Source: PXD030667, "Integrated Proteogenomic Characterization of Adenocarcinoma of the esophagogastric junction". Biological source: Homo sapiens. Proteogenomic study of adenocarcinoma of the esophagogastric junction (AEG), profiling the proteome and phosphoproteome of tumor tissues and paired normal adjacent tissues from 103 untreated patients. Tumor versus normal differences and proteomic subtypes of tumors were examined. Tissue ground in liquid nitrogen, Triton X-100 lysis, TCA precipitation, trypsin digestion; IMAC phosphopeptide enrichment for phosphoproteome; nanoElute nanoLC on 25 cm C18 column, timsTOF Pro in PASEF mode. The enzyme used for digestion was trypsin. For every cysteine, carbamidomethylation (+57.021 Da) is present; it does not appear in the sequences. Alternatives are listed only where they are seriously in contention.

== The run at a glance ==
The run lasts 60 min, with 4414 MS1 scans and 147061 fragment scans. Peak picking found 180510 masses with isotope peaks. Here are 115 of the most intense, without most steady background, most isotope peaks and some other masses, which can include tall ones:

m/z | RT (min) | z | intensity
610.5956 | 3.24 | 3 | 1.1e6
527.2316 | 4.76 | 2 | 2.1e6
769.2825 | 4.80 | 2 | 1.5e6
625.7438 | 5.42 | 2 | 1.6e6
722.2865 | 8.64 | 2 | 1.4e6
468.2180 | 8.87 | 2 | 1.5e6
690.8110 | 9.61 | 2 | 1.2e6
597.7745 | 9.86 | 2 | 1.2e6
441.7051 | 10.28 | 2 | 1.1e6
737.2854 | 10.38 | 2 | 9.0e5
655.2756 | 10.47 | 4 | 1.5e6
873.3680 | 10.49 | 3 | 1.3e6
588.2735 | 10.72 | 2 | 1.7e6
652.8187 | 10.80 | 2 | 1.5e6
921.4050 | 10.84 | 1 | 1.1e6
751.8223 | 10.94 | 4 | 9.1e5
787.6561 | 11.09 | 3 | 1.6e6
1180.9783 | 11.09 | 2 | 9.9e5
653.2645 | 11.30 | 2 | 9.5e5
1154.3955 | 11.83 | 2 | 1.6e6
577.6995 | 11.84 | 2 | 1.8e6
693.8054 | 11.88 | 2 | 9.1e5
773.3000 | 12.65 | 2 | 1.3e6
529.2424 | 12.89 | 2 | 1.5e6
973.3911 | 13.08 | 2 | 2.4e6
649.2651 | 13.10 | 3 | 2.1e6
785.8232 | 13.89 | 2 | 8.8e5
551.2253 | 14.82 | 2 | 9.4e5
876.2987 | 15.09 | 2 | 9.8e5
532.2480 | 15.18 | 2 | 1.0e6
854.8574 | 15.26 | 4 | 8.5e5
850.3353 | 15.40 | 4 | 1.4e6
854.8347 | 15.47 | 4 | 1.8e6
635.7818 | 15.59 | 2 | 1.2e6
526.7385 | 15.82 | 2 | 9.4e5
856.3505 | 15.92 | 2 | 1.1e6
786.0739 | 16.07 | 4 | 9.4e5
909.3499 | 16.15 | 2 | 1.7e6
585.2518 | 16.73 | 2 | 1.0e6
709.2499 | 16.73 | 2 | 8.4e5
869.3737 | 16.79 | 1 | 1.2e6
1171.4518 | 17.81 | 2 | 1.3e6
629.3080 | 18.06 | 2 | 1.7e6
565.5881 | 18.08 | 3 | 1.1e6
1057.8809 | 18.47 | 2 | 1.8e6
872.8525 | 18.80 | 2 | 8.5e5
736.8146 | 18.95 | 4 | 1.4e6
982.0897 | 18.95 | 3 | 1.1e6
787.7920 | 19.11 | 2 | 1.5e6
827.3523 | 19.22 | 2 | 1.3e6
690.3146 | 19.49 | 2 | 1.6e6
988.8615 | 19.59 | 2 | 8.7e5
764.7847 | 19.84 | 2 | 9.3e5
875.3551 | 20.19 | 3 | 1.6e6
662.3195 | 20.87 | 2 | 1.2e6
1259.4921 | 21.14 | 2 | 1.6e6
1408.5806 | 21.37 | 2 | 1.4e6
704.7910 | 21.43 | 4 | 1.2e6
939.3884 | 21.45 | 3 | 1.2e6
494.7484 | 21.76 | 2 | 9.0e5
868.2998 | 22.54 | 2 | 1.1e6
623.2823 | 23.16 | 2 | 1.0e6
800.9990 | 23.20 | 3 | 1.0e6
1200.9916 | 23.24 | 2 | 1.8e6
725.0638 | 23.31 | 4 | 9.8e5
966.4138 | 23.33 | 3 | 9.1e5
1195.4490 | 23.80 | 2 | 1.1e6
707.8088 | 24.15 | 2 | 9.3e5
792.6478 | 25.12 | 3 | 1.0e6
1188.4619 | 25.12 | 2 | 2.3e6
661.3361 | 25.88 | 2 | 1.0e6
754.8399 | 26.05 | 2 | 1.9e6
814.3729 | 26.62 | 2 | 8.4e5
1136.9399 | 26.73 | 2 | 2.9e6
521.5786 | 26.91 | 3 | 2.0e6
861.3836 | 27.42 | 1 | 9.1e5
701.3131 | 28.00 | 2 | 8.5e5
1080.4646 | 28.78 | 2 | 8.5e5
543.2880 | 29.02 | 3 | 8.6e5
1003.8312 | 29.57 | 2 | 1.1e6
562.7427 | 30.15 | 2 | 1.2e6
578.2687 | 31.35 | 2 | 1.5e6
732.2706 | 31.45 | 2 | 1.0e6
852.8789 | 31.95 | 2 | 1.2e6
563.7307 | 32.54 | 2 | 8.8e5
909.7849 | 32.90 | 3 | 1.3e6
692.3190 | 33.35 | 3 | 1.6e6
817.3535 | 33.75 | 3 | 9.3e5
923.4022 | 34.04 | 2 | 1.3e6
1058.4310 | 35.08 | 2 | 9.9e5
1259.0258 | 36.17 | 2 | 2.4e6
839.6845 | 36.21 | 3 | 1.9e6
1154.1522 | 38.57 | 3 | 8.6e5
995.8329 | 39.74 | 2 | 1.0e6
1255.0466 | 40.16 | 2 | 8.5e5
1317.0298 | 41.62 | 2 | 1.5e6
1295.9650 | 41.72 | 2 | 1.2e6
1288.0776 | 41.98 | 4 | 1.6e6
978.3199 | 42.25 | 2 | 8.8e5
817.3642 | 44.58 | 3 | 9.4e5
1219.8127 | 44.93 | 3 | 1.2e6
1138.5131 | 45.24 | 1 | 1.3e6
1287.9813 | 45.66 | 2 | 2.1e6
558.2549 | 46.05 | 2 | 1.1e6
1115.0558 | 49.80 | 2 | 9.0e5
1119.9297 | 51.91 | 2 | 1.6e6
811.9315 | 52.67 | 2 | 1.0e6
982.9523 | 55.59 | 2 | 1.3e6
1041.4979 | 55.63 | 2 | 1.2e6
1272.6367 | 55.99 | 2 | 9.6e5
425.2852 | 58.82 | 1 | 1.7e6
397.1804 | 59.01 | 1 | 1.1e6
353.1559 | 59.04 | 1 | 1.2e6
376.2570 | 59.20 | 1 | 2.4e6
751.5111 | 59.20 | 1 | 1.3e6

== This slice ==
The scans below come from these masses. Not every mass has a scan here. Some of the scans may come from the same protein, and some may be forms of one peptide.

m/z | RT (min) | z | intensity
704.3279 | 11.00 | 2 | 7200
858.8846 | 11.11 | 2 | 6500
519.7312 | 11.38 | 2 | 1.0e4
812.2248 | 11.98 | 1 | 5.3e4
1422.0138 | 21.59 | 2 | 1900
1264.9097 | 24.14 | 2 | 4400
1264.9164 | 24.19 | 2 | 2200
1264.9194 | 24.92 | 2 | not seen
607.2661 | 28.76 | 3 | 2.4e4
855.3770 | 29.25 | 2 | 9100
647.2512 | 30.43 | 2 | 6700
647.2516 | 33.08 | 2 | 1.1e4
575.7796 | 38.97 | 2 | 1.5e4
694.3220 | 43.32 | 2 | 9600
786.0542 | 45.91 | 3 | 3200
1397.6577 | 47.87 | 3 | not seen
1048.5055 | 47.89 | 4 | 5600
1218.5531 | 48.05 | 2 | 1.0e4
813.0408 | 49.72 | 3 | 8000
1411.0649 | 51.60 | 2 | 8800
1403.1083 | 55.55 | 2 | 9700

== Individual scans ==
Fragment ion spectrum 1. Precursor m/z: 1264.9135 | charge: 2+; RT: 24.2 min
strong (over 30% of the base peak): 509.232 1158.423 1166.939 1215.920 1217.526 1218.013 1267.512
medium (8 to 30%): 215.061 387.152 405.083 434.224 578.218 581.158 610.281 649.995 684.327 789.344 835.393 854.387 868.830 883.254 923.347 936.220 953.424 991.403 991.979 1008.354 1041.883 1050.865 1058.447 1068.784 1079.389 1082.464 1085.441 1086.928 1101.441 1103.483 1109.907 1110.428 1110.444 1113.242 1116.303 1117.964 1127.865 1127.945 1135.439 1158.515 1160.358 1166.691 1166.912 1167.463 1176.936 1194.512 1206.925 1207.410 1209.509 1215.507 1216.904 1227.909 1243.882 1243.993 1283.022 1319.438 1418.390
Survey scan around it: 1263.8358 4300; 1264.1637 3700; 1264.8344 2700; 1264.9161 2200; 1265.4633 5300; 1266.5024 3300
Rank 1: DDRSDVES[+79.9663]S[+79.9663]S[+79.9663]EEEDVTTCTK
Estimated confidence: 20%
Alternatives: DDRS[+79.9663]DVES[+79.9663]S[+79.9663]SEEEDVTTCTK, 15%; DDRS[+79.9663]DVES[+79.9663]SS[+79.9663]EEEDVTTCTK, 10%; DDRS[+79.9663]DVESS[+79.9663]S[+79.9663]EEEDVTTCTK, 10%
Positional isomers that this scan does not fully resolve.
What each peak is for the first candidate: y_4 at 509.232; y_5 at 610.281; y_8 at 953.424; y_9 at 1082.464; y_19-H3PO4 2+ at 1158.423; y_19 2+ at 1207.410; parent-H3PO4 2+ at 1215.920

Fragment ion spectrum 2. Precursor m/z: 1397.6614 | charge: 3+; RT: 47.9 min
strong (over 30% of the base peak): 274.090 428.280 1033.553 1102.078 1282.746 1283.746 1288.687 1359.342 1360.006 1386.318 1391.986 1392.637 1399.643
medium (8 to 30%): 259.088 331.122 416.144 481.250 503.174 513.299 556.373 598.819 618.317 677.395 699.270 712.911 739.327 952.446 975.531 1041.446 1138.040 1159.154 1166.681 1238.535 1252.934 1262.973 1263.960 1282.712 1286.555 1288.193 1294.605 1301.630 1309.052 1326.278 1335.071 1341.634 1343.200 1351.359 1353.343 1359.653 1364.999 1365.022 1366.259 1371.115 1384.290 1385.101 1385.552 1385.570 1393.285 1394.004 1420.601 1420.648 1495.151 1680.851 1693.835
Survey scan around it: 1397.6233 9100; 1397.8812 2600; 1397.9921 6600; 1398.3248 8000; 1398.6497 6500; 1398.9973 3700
Rank 1: S[+79.9663]SDTSSTSPLNSSASQEELHQDEGLVAAPIVSNSEKPIAK
Estimated confidence: 30%
Alternatives: SSDTSSTS[+79.9663]PLNSSASQEELHQDEGLVAAPIVSNSEKPIAK, 10%; SSDTS[+79.9663]STSPLNSSASQEELHQDEGLVAAPIVSNSEKPIAK, 5%
Positional isomers that this scan does not fully resolve.
What each peak is for the first candidate: internal-NSE at 331.122; y_4 at 428.280; y_5 at 556.373; y_13 2+ at 677.395; y_14 2+ at 712.911; y_20 2+ at 1033.553; y_21 2+ at 1102.078; y_12 at 1282.746; y_12 isotope at 1283.746; b_26-H3PO4 2+ at 1335.071; y_25-NH3 2+ at 1343.200; parent-H3PO4 3+ at 1364.999; parent-NH3 3+ at 1391.986; b_29-NH3 2+ at 1495.151

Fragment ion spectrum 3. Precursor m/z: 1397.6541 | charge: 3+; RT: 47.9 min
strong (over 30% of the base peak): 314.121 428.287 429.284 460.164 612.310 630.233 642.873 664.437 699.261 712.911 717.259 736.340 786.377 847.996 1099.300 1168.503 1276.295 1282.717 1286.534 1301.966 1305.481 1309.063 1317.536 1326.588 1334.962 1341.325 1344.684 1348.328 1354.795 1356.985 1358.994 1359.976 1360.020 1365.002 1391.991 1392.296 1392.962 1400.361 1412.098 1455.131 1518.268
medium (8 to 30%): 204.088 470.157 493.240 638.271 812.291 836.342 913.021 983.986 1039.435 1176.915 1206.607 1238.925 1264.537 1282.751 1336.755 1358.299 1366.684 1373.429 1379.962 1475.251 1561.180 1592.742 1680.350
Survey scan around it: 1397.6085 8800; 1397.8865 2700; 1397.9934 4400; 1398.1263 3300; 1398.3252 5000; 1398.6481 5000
Rank 1: S[+79.9663]SDTSSTSPLNSSASQEELHQDEGLVAAPIVSNSEKPIAK
Estimated confidence: 30%
Alternatives: SSDTSSTS[+79.9663]PLNSSASQEELHQDEGLVAAPIVSNSEKPIAK, 10%
Positional isomers that this scan does not fully resolve.
What each peak is for the first candidate: y_4 at 428.287; b_5-H3PO4 at 460.164; y_14 2+ at 712.911; y_12 at 1282.751; y_13-NH3 at 1336.755; parent-H3PO4 3+ at 1365.002; parent-NH3 3+ at 1391.991; b_28 2+ at 1455.131

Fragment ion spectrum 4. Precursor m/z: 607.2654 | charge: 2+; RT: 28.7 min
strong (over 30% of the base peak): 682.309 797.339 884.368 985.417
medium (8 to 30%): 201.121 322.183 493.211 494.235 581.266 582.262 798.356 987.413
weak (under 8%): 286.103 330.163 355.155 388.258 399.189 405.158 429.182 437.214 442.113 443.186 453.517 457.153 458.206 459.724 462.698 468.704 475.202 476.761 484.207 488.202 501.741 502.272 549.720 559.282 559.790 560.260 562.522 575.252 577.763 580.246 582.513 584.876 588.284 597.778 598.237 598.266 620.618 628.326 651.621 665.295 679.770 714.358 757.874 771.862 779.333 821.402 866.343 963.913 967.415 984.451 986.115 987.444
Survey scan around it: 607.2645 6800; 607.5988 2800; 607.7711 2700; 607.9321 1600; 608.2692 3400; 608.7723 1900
Rank 1: DITSDTSGDFR
Estimated confidence: 99%
What each peak is: a_2 at 201.121; y_2 at 322.183; b_3 at 330.163; b_4-H2O at 399.189; internal-TSDT at 405.158; y_3 at 437.214; y_9-H2O 2+ at 484.207; y_9 2+ at 493.211; y_4 at 494.235; y_5 at 581.266; parent-H2O 2+ at 598.266; y_6-NH3 at 665.295; y_6 at 682.309; y_7-H2O at 779.333; y_7 at 797.339; y_8-H2O at 866.343; y_8 at 884.368; y_9-H2O at 967.415; y_9 at 985.417

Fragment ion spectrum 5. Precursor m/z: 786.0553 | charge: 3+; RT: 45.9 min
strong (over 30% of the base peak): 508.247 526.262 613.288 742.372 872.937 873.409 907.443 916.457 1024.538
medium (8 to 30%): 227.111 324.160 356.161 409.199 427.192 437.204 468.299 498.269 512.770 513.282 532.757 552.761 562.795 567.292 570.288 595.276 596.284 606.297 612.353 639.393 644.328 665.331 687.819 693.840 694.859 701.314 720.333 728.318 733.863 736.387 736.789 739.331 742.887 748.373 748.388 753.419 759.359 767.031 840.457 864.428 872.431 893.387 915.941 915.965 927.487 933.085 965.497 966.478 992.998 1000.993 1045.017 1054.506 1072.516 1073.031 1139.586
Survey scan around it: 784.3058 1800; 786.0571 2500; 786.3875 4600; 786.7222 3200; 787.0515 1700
Rank 1: GGPGSAVSPYPTFNPSSDVAALHK
Estimated confidence: 90%
What each peak is: b_5 at 356.161; b_6 at 427.192; y_4 at 468.299; a_7 at 498.269; b_7-H2O at 508.247; y_10 2+ at 512.770; b_7 at 526.262; b_8-H2O at 595.276; b_8 at 613.288; internal-PYPTFN at 720.333; y_14-NH3 2+ at 733.863; y_7-NH3 at 736.387; y_14 2+ at 742.372; y_7 at 753.419; y_8 at 840.457; y_16 2+ at 872.431; b_10 at 873.409; y_17-NH3 2+ at 907.443; y_17 2+ at 915.965; y_9 at 927.487; y_18 2+ at 965.497; y_19 2+ at 1000.993; y_10 at 1024.538; y_21 2+ at 1073.031

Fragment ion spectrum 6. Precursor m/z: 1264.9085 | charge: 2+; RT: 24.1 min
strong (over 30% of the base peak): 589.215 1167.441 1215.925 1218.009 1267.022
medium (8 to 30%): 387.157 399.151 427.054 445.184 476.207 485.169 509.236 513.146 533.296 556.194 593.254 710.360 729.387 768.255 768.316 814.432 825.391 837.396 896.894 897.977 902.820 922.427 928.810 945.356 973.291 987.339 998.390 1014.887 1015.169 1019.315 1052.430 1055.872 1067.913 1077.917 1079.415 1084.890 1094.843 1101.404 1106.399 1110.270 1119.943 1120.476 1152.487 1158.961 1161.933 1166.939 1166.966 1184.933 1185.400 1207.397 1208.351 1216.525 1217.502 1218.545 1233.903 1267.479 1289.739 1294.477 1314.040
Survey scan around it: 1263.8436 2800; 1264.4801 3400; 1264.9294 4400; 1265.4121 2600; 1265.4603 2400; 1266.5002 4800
Rank 1: DDRS[+79.9663]DVES[+79.9663]S[+79.9663]SEEEDVTTCTK
Estimated confidence: 15%
Alternatives: DDRS[+79.9663]DVES[+79.9663]SS[+79.9663]EEEDVTTCTK, 10%; DDRS[+79.9663]DVESS[+79.9663]S[+79.9663]EEEDVTTCTK, 10%; DDRSDVES[+79.9663]S[+79.9663]S[+79.9663]EEEDVTTCTK, 5%
Positional isomers that this scan does not fully resolve.
What each peak is for the first candidate: b_3 at 387.157; y_4 at 509.236; y_5-NH3 at 593.254; b_6 at 768.255; y_19 2+ at 1207.397; parent-H3PO4 2+ at 1215.925

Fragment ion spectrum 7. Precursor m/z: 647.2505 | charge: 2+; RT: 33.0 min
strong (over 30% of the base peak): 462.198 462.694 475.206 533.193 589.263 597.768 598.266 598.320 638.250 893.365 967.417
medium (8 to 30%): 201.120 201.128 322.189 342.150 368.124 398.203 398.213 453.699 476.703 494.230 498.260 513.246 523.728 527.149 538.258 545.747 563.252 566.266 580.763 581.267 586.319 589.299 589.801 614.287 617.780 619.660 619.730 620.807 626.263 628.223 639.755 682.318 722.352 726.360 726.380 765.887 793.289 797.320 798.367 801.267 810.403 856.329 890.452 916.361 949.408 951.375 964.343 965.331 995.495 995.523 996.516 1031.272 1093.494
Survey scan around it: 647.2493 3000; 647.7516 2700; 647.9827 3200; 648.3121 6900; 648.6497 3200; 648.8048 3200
Against scan 4, this peptide measures about 79.97 Da heavier. The peaks in common include scan 4's y_2, y_4, y_5 and y_6. Moved by the same mass, divided by the ion's charge: scan 4's y_8 to 964.343, y_9 2+ to 533.193.
Rank 1: DITS[+79.9663]DTSGDFR
Estimated confidence: 98%
What each peak is: a_2 at 201.120; y_2 at 322.189; y_4 at 494.230; y_9 2+ at 533.193; y_5-H2O at 563.252; y_5 at 581.267; parent-H3PO4 2+ at 598.266; parent-H2O 2+ at 638.250; y_6 at 682.318; y_8 at 964.343; y_9-H3PO4 at 967.417

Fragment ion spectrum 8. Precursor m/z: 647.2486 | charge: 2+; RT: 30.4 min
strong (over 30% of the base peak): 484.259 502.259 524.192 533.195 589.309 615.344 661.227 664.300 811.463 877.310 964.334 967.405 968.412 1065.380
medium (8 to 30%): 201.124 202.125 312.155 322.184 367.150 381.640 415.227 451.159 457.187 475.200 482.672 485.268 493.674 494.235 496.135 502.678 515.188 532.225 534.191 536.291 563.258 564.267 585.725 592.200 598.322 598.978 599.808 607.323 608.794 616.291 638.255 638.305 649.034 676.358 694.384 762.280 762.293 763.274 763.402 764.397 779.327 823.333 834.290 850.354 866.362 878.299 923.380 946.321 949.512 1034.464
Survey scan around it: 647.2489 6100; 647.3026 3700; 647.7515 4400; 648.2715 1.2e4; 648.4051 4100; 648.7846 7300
Same precursor as scan 7, but 3 min earlier. A modification may sit on another residue here, which would move the fragments between the two sites. Recurring here: that scan's y_2, y_4, y_8 and y_9 2+.
Rank 1: DITSDTS[+79.9663]GDFR
Estimated confidence: 99%
What each peak is: a_2 at 201.124; b_3-H2O at 312.155; y_2 at 322.184; y_6 2+ at 381.640; y_8 2+ at 482.672; y_4 at 494.235; y_9-H2O 2+ at 524.192; b_5 at 532.225; y_9 2+ at 533.195; y_5-H3PO4 at 563.258; parent-H2O 2+ at 638.255; y_5 at 661.227; y_6-H3PO4 at 664.300; y_6 at 762.280; y_7-H3PO4 at 779.327; y_8-H3PO4 at 866.362; y_7 at 877.310; y_8-H2O at 946.321; y_8 at 964.334; y_9-H3PO4 at 967.405; y_9 at 1065.380

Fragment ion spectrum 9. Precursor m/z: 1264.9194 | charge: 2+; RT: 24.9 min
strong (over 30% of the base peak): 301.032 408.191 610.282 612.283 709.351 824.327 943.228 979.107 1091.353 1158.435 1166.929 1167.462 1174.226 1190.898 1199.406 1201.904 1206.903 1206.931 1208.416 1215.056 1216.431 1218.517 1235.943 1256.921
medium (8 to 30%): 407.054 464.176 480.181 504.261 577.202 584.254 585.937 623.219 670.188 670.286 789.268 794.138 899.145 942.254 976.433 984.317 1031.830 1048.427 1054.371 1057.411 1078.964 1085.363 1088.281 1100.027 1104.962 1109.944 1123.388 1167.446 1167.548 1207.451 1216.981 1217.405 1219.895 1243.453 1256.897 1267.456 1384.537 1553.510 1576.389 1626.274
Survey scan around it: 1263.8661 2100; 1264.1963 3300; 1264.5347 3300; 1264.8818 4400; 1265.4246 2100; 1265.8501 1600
Rank 1: DDRS[+79.9663]DVESS[+79.9663]S[+79.9663]EEEDVTTCTK
Estimated confidence: 25%
Alternatives: DDRSDVES[+79.9663]S[+79.9663]S[+79.9663]EEEDVTTCTK, 15%; DDRS[+79.9663]DVES[+79.9663]S[+79.9663]SEEEDVTTCTK, 10%; DDRS[+79.9663]DVES[+79.9663]SS[+79.9663]EEEDVTTCTK, 10%
Positional isomers that this scan does not fully resolve.
What each peak is for the first candidate: y_3 at 408.191; y_5 at 610.282; b_6-H3PO4 at 670.286; y_6 at 709.351; b_8 at 984.317; y_19-H3PO4 2+ at 1158.435; b_12 at 1576.389

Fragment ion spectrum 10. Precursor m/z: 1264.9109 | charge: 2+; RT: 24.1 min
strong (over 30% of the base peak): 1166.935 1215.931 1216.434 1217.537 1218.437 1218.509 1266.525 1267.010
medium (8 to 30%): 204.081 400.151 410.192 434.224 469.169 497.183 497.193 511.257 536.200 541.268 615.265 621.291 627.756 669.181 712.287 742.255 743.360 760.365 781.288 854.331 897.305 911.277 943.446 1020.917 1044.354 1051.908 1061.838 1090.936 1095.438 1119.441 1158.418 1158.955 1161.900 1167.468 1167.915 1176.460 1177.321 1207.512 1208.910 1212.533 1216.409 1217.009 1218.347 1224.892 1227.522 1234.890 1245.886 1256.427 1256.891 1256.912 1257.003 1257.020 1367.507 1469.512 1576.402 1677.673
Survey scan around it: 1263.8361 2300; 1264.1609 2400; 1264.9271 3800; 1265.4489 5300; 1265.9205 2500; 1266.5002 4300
Rank 1: unidentified

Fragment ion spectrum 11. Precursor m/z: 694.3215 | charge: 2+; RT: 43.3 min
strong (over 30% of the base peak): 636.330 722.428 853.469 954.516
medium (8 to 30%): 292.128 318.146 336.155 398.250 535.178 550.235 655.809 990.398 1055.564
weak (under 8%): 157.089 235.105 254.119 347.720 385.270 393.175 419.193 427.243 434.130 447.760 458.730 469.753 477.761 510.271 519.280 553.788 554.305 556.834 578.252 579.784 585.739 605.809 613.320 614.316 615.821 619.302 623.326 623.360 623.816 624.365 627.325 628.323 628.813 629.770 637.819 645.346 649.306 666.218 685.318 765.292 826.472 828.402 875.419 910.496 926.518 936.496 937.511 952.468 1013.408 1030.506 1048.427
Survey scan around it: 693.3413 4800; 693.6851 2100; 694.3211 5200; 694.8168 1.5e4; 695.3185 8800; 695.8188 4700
Rank 1: IQRPQVMTTS[+79.9663]F
Estimated confidence: 98%
What each peak is: y_2-H3PO4 at 235.105; y_3-H3PO4 at 336.155; b_3 at 398.250; y_3 at 434.130; b_8 2+ at 477.761; b_9-H2O 2+ at 519.280; y_4 at 535.178; b_5 at 623.360; y_5 at 666.218; parent-H2O 2+ at 685.318; b_6 at 722.428; y_6 at 765.292; b_7 at 853.469; a_8 at 926.518; b_8 at 954.516; y_8 at 990.398; b_9 at 1055.564

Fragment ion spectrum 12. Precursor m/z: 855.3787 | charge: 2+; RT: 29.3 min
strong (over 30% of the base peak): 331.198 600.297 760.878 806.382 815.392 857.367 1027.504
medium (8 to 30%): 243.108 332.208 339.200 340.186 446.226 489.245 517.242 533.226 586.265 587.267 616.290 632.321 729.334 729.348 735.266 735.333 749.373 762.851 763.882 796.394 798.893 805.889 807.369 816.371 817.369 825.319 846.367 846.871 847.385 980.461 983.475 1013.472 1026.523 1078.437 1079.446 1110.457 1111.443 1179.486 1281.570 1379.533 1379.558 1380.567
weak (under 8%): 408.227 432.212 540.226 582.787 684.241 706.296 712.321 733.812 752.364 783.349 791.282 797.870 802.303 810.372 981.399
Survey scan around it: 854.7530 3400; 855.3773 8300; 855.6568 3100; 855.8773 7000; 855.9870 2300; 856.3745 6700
Rank 1: DKLCS[+79.9663]PLSEPGDPSK
Estimated confidence: 99%
What each peak is: y_3 at 331.198; b_3-H2O at 339.200; b_3-NH3 at 340.186; y_4 at 446.226; b_4 at 517.242; b_5-H3PO4 at 586.265; y_6 at 600.297; b_5 at 684.241; y_7-NH3 at 712.321; y_7 at 729.348; y_13 2+ at 733.812; b_7-H3PO4 at 796.394; y_14 2+ at 797.870; parent-H3PO4 2+ at 806.382; y_8 at 816.371; parent-H2O 2+ at 846.367; parent-NH3 2+ at 846.871; b_8 at 981.399; y_10 at 1026.523; b_9 at 1110.457; b_12-H3PO4 at 1281.570; b_12 at 1379.558; b_12 isotope at 1380.567

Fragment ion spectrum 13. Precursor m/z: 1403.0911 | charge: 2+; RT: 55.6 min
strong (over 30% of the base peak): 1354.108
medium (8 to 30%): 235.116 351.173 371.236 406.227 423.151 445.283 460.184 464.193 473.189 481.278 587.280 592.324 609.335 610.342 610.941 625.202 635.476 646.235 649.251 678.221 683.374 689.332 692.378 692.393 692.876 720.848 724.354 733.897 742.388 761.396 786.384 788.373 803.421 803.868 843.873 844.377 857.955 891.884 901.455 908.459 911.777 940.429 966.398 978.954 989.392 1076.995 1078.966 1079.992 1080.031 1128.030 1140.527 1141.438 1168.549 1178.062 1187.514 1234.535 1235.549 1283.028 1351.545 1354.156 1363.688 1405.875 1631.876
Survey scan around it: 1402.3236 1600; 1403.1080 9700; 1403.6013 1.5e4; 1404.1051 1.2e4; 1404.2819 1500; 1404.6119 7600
Rank 1: LGS[+79.9663]PVDNLEDMDRDDLTDDSVFTR
Estimated confidence: 90%
What each peak is: y_5 at 609.335; b_6 at 649.251; y_6 at 724.354; y_15-H2O 2+ at 891.884; y_8 at 940.429; y_18 2+ at 1078.966; y_10 at 1168.549; y_21 2+ at 1234.535; parent-H3PO4 2+ at 1354.108

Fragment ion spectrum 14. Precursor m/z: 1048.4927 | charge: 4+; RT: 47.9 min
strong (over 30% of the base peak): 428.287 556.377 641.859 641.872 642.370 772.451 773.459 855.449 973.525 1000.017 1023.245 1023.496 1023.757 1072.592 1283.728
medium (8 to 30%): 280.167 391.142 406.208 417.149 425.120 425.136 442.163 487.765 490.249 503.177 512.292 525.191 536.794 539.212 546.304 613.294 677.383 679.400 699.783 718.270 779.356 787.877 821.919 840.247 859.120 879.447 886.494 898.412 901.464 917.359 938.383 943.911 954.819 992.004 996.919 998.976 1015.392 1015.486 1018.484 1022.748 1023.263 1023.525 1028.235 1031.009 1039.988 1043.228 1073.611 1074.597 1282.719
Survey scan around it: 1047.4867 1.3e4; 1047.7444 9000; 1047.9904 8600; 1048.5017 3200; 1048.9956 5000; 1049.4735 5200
Rank 1: SSDTSSTS[+79.9663]PLNSSASQEELHQDEGLVAAPIVSNSEKPIAK
Estimated confidence: 50%
Alternatives: SSDTSS[+79.9663]TSPLNSSASQEELHQDEGLVAAPIVSNSEKPIAK, 10%; SSDTS[+79.9663]STSPLNSSASQEELHQDEGLVAAPIVSNSEKPIAK, 5%; SSDTSSTSPLNS[+79.9663]SASQEELHQDEGLVAAPIVSNSEKPIAK, 5%
Positional isomers that this scan does not fully resolve.
What each peak is for the first candidate: b_4 at 391.142; y_4 at 428.287; y_10 2+ at 536.794; y_5 at 556.377; y_12 2+ at 641.872; y_13 2+ at 677.383; y_7 at 772.451; y_8 at 886.494; y_25 3+ at 901.464; y_9 at 973.525; y_10 at 1072.592; y_12 at 1282.719

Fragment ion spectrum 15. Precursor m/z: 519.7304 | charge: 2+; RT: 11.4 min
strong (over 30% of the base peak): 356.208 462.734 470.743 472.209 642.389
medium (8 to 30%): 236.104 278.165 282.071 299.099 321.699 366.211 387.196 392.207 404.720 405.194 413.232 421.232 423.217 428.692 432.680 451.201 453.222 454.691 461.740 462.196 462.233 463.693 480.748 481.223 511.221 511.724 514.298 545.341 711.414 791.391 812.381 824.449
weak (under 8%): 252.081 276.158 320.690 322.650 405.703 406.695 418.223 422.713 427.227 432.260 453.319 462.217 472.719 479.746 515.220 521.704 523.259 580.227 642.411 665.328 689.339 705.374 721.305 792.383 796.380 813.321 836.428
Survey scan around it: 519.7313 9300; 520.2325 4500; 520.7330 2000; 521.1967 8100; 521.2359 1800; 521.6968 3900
Rank 1: DNS[+79.9663]PLREK
Estimated confidence: 99%
What each peak is: y_2 at 276.158; b_3-H3PO4 at 299.099; y_5 2+ at 321.699; y_6-H3PO4 2+ at 356.208; y_6 2+ at 405.194; y_7-H3PO4 2+ at 413.232; y_3 at 432.260; y_7-H2O 2+ at 453.222; y_7 2+ at 462.217; parent-H3PO4 2+ at 470.743; parent-NH3 2+ at 511.221; parent-NH3 2+ isotope at 511.724; y_4 at 545.341; y_5 at 642.389; b_6-H3PO4 at 665.328; y_6-H3PO4 at 711.414; y_6-H2O at 791.391

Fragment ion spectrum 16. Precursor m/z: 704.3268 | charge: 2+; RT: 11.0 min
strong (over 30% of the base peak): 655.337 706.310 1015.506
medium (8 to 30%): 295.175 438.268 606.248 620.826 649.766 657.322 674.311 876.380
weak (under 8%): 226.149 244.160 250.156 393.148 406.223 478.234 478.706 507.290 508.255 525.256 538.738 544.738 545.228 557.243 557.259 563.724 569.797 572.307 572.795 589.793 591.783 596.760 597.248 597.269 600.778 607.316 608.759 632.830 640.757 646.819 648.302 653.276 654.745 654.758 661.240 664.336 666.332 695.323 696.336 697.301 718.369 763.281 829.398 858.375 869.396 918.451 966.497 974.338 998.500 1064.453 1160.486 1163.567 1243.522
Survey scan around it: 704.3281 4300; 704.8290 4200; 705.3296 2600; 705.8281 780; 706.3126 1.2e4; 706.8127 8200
Rank 1: S[+79.9663]PKPAESPQSATK
Estimated confidence: 99%
What each peak is: b_3-H3PO4 at 295.175; b_3 at 393.148; y_4 at 406.223; y_10 2+ at 508.255; b_10 2+ at 545.228; y_11 2+ at 572.307; y_12 2+ at 620.826; parent-H3PO4 2+ at 655.337; parent-H2O 2+ at 695.323; y_7 at 718.369; y_8-H2O at 829.398; y_9 at 918.451; y_10 at 1015.506; b_11 at 1160.486; b_12-H3PO4 at 1163.567; b_12-H2O at 1243.522

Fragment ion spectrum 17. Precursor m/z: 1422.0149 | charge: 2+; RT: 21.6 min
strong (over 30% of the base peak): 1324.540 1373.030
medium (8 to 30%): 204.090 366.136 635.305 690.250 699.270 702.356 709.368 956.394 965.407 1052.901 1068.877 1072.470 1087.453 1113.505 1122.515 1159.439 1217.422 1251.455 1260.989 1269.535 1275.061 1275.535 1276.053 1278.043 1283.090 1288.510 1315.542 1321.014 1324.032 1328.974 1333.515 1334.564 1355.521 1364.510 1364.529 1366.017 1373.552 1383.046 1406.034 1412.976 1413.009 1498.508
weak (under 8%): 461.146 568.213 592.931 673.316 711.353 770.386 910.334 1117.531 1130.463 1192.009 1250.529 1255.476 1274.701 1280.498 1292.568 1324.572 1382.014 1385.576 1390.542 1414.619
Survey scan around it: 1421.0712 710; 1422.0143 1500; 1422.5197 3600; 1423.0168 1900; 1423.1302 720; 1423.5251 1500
Rank 1: no confident match

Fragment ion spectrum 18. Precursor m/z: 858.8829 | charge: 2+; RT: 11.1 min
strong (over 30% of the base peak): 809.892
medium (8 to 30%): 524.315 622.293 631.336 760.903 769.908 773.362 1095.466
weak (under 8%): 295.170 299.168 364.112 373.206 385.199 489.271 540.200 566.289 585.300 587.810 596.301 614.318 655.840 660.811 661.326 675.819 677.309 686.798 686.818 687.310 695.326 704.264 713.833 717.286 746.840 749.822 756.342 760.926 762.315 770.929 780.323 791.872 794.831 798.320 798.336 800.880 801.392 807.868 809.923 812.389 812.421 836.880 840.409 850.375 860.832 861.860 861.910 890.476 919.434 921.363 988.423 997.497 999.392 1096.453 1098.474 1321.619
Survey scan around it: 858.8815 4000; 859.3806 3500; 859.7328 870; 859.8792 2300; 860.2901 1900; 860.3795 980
Rank 1: TKS[+79.9663]PKPAES[+79.9663]PQSATK
Estimated confidence: 85%
What each peak is: b_3-H3PO4 at 299.168; b_5-H3PO4 at 524.315; b_5 at 622.293; y_6 at 631.336; y_12 2+ at 660.811; y_13-H3PO4 2+ at 695.326; b_7-NH3 at 773.362; y_7-H2O at 780.323; y_7 at 798.336; parent-H3PO4 2+ at 809.892; y_10-H3PO4 at 997.497; y_10 at 1095.466

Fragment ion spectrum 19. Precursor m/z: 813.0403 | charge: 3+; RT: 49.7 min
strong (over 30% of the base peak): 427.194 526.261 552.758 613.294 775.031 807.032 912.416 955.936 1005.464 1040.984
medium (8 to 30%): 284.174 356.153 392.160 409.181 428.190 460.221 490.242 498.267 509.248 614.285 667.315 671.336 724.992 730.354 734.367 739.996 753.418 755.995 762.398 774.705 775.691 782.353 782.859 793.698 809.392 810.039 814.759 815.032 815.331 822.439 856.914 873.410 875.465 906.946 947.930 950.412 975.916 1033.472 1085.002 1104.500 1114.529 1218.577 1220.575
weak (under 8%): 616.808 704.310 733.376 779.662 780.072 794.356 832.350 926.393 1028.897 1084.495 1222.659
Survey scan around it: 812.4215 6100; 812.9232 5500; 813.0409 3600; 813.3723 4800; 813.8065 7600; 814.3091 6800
Rank 1: GGPGSAVSPYPTFNPSS[+79.9663]DVAALHK via the M+1 peak
Estimated confidence: 70%
Alternatives: GGPGSAVSPYPTFNPS[+79.9663]SDVAALHK via the M+1 peak, 20%
Positional isomers that this scan does not fully resolve.
What each peak is for the first candidate: y_2 at 284.174; b_5 at 356.153; b_6-H2O at 409.181; b_6 at 427.194; internal-PTFN at 460.221; a_7 at 498.267; b_7 at 526.261; y_10 2+ at 552.758; b_8 at 613.294; y_14-H3PO4 2+ at 733.376; y_7 at 753.418; y_14 2+ at 782.353; y_14 2+ isotope at 782.859; y_23 3+ at 793.698; parent-NH3 3+ at 807.032; y_8-H3PO4 at 822.439; b_10 at 873.410; y_17-H3PO4 2+ at 906.946; y_16 2+ at 912.416; y_17 2+ at 955.936; y_18 2+ at 1005.464; y_19 2+ at 1040.984; y_20 2+ at 1084.495; y_20 2+ isotope at 1085.002; y_10 at 1104.500; b_13 at 1218.577

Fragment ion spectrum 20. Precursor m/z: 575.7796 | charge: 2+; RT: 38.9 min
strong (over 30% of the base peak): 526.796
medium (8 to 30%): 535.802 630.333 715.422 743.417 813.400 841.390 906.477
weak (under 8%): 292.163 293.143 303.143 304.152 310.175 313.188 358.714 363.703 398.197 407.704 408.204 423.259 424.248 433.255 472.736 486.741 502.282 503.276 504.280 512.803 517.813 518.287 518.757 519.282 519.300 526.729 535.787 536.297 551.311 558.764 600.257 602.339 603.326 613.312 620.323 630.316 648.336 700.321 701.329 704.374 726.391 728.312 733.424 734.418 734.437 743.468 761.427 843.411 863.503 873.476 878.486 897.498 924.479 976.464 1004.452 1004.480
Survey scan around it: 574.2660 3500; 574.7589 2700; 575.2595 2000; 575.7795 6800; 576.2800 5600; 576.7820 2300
Rank 1: YRLS[+79.9663]QLYK
Estimated confidence: 90%
What each peak is: y_2-H2O at 292.163; b_2-NH3 at 303.143; y_2 at 310.175; y_3 at 423.259; b_3 at 433.255; b_4-H3PO4 at 502.282; parent-H3PO4 2+ at 526.796; y_4 at 551.311; b_4 at 600.257; b_5-H3PO4 at 630.333; b_5 at 728.312; y_6-H3PO4 at 733.424; b_6-H3PO4 at 743.417; y_6-H2O at 813.400; b_6 at 841.390; b_7-H3PO4 at 906.477; a_7 at 976.464; b_7 at 1004.452

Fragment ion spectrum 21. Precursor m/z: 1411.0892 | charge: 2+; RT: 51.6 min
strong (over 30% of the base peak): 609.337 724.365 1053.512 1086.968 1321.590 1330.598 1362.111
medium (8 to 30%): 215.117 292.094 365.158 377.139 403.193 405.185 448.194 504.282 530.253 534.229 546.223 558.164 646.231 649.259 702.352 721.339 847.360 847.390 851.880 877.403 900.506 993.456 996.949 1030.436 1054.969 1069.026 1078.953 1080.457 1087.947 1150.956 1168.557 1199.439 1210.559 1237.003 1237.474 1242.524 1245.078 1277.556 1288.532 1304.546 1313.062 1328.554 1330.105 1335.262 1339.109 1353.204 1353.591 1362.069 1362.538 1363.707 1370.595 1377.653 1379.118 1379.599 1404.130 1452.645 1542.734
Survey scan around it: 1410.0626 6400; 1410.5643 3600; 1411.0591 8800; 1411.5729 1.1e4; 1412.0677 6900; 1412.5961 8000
Against scan 13, this peptide measures about 16.00 Da heavier. Recurring here: scan 13's b_6, y_5, y_6 and y_10. Moved by the same mass, divided by the ion's charge: scan 13's y_18 2+ to 1086.968, y_21 2+ to 1242.524.
Rank 1: LGS[+79.9663]PVDNLEDM[+15.9949]DRDDLTDDSVFTR
Estimated confidence: 90%
What each peak is: b_5 at 534.229; y_5 at 609.337; b_6 at 649.259; y_6 at 724.365; y_9 at 1053.512; y_18-CH4SO 2+ at 1054.969; y_18 2+ at 1086.968; y_10 at 1168.557; y_21 2+ at 1242.524; parent-H3PO4 2+ at 1362.111

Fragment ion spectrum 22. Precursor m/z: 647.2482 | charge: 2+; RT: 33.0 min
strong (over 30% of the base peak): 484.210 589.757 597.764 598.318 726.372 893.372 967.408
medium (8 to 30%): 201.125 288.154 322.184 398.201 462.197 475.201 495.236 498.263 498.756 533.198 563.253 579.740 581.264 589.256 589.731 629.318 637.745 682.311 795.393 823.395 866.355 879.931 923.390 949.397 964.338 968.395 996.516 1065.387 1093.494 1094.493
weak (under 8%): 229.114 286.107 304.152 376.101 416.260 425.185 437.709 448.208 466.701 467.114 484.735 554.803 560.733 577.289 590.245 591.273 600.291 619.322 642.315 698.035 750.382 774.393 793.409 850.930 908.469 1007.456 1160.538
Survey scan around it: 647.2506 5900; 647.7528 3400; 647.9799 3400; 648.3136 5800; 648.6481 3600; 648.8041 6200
The same precursor as scan 8, but 3 min later. A modification may sit on another residue here, which would move the fragments between the two sites. Recurring here: scan 8's y_2, y_8, y_9 and y_9 2+.
Rank 1: DITS[+79.9663]DTSGDFR
Estimated confidence: 99%
What each peak is: a_2 at 201.125; b_2 at 229.114; y_2 at 322.184; y_9-H3PO4 2+ at 484.210; y_9 2+ at 533.198; y_5-H2O at 563.253; y_5 at 581.264; y_10 2+ at 589.731; y_6 at 682.311; y_8-H3PO4 at 866.355; y_8 at 964.338; y_9-H3PO4 at 967.408; y_9 at 1065.387

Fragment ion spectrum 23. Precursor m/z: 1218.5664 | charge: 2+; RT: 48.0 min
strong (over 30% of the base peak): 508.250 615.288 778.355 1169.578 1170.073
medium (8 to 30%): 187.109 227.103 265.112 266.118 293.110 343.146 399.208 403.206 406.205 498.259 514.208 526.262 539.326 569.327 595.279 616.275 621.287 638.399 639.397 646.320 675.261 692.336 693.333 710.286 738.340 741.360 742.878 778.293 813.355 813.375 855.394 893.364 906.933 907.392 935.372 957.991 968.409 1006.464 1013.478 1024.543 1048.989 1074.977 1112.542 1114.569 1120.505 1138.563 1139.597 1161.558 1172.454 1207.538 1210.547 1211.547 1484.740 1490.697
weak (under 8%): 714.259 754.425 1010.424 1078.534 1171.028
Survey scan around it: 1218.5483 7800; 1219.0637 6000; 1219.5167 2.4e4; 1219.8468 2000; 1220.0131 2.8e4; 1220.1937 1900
Rank 1: GGPGSAVS[+79.9663]PYPTFNPSSDVAALHK
Estimated confidence: 80%
What each peak is: b_7-H2O at 508.250; b_7 at 526.262; y_5 at 539.326; b_8-H3PO4 at 595.279; y_6 at 638.399; b_8-H2O at 675.261; b_9-H3PO4 at 692.336; b_10-H3PO4 at 855.394; y_17-H3PO4 2+ at 906.933; b_10-H2O at 935.372; y_10 at 1024.543; y_22-H3PO4 2+ at 1112.542; y_11 at 1138.563; y_22 2+ at 1161.558; parent-H3PO4 2+ at 1169.578; parent-H3PO4 2+ isotope at 1170.073

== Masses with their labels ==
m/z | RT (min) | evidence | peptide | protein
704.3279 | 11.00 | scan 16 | S[+79.9663]PKPAESPQSATK | ZNF318
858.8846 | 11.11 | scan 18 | TKS[+79.9663]PKPAES[+79.9663]PQSATK | ZNF318
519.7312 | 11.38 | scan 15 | DNS[+79.9663]PLREK | ZNF318
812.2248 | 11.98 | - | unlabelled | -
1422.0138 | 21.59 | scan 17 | unlabelled | -
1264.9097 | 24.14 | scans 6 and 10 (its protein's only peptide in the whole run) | DDRS[+79.9663]DVES[+79.9663]S[+79.9663]SEEEDVTTCTK (only a guess) | CERS5, if the peptide is right (rests on one peptide)
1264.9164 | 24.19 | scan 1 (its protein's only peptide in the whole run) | DDRSDVES[+79.9663]S[+79.9663]S[+79.9663]EEEDVTTCTK (only a guess) | CERS5, if the peptide is right (rests on one peptide)
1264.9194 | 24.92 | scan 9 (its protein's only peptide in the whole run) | DDRS[+79.9663]DVESS[+79.9663]S[+79.9663]EEEDVTTCTK (only a guess) | CERS5, if the peptide is right (rests on one peptide)
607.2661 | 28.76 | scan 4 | DITSDTSGDFR | ANXA1
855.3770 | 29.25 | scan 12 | DKLCS[+79.9663]PLSEPGDPSK | ZNF318
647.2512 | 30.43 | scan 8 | DITSDTS[+79.9663]GDFR | ANXA1
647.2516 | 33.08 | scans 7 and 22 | DITS[+79.9663]DTSGDFR | ANXA1
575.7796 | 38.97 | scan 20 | YRLS[+79.9663]QLYK | MUC17
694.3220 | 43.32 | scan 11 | IQRPQVMTTS[+79.9663]F | MUC17
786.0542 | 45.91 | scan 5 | GGPGSAVSPYPTFNPSSDVAALHK | ANXA1
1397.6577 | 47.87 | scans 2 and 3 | S[+79.9663]SDTSSTSPLNSSASQEELHQDEGLVAAPIVSNSEKPIAK (only a guess) | ZNF318, if the peptide is right
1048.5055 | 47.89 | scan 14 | SSDTSSTS[+79.9663]PLNSSASQEELHQDEGLVAAPIVSNSEKPIAK (only a guess) | ZNF318, if the peptide is right
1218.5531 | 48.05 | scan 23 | GGPGSAVS[+79.9663]PYPTFNPSSDVAALHK (uncertain) | ANXA1, if the peptide is right
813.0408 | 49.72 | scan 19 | GGPGSAVSPYPTFNPSS[+79.9663]DVAALHK via the M+1 peak (site uncertain) | ANXA1
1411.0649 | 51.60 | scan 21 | LGS[+79.9663]PVDNLEDM[+15.9949]DRDDLTDDSVFTR | ZNF318
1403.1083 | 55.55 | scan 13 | LGS[+79.9663]PVDNLEDMDRDDLTDDSVFTR | ZNF318

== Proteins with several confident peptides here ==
- Scans 4, 5, 7, 8, 19 and 22: 2 peptides of Annexin A1 (ANXA1, P04083). These scans cover residues 30-53 and 167-177 of its 346 residues. Scan 23 may belong here too.
- Scans 11 and 20: 2 peptides of Mucin-17 (MUC17, Q685J3). These scans cover residues 4425-4432 and 4483-4493 of its 4493 residues.
- Scans 12, 13, 15, 16, 18 and 21: 5 peptides of Zinc finger protein 318 (ZNF318, Q5VUA4). These scans cover residues 171-194, 462-469, 1035-1049 and 2185-2199 of its 2279 residues. Scans 2, 3 and 14 may belong here too.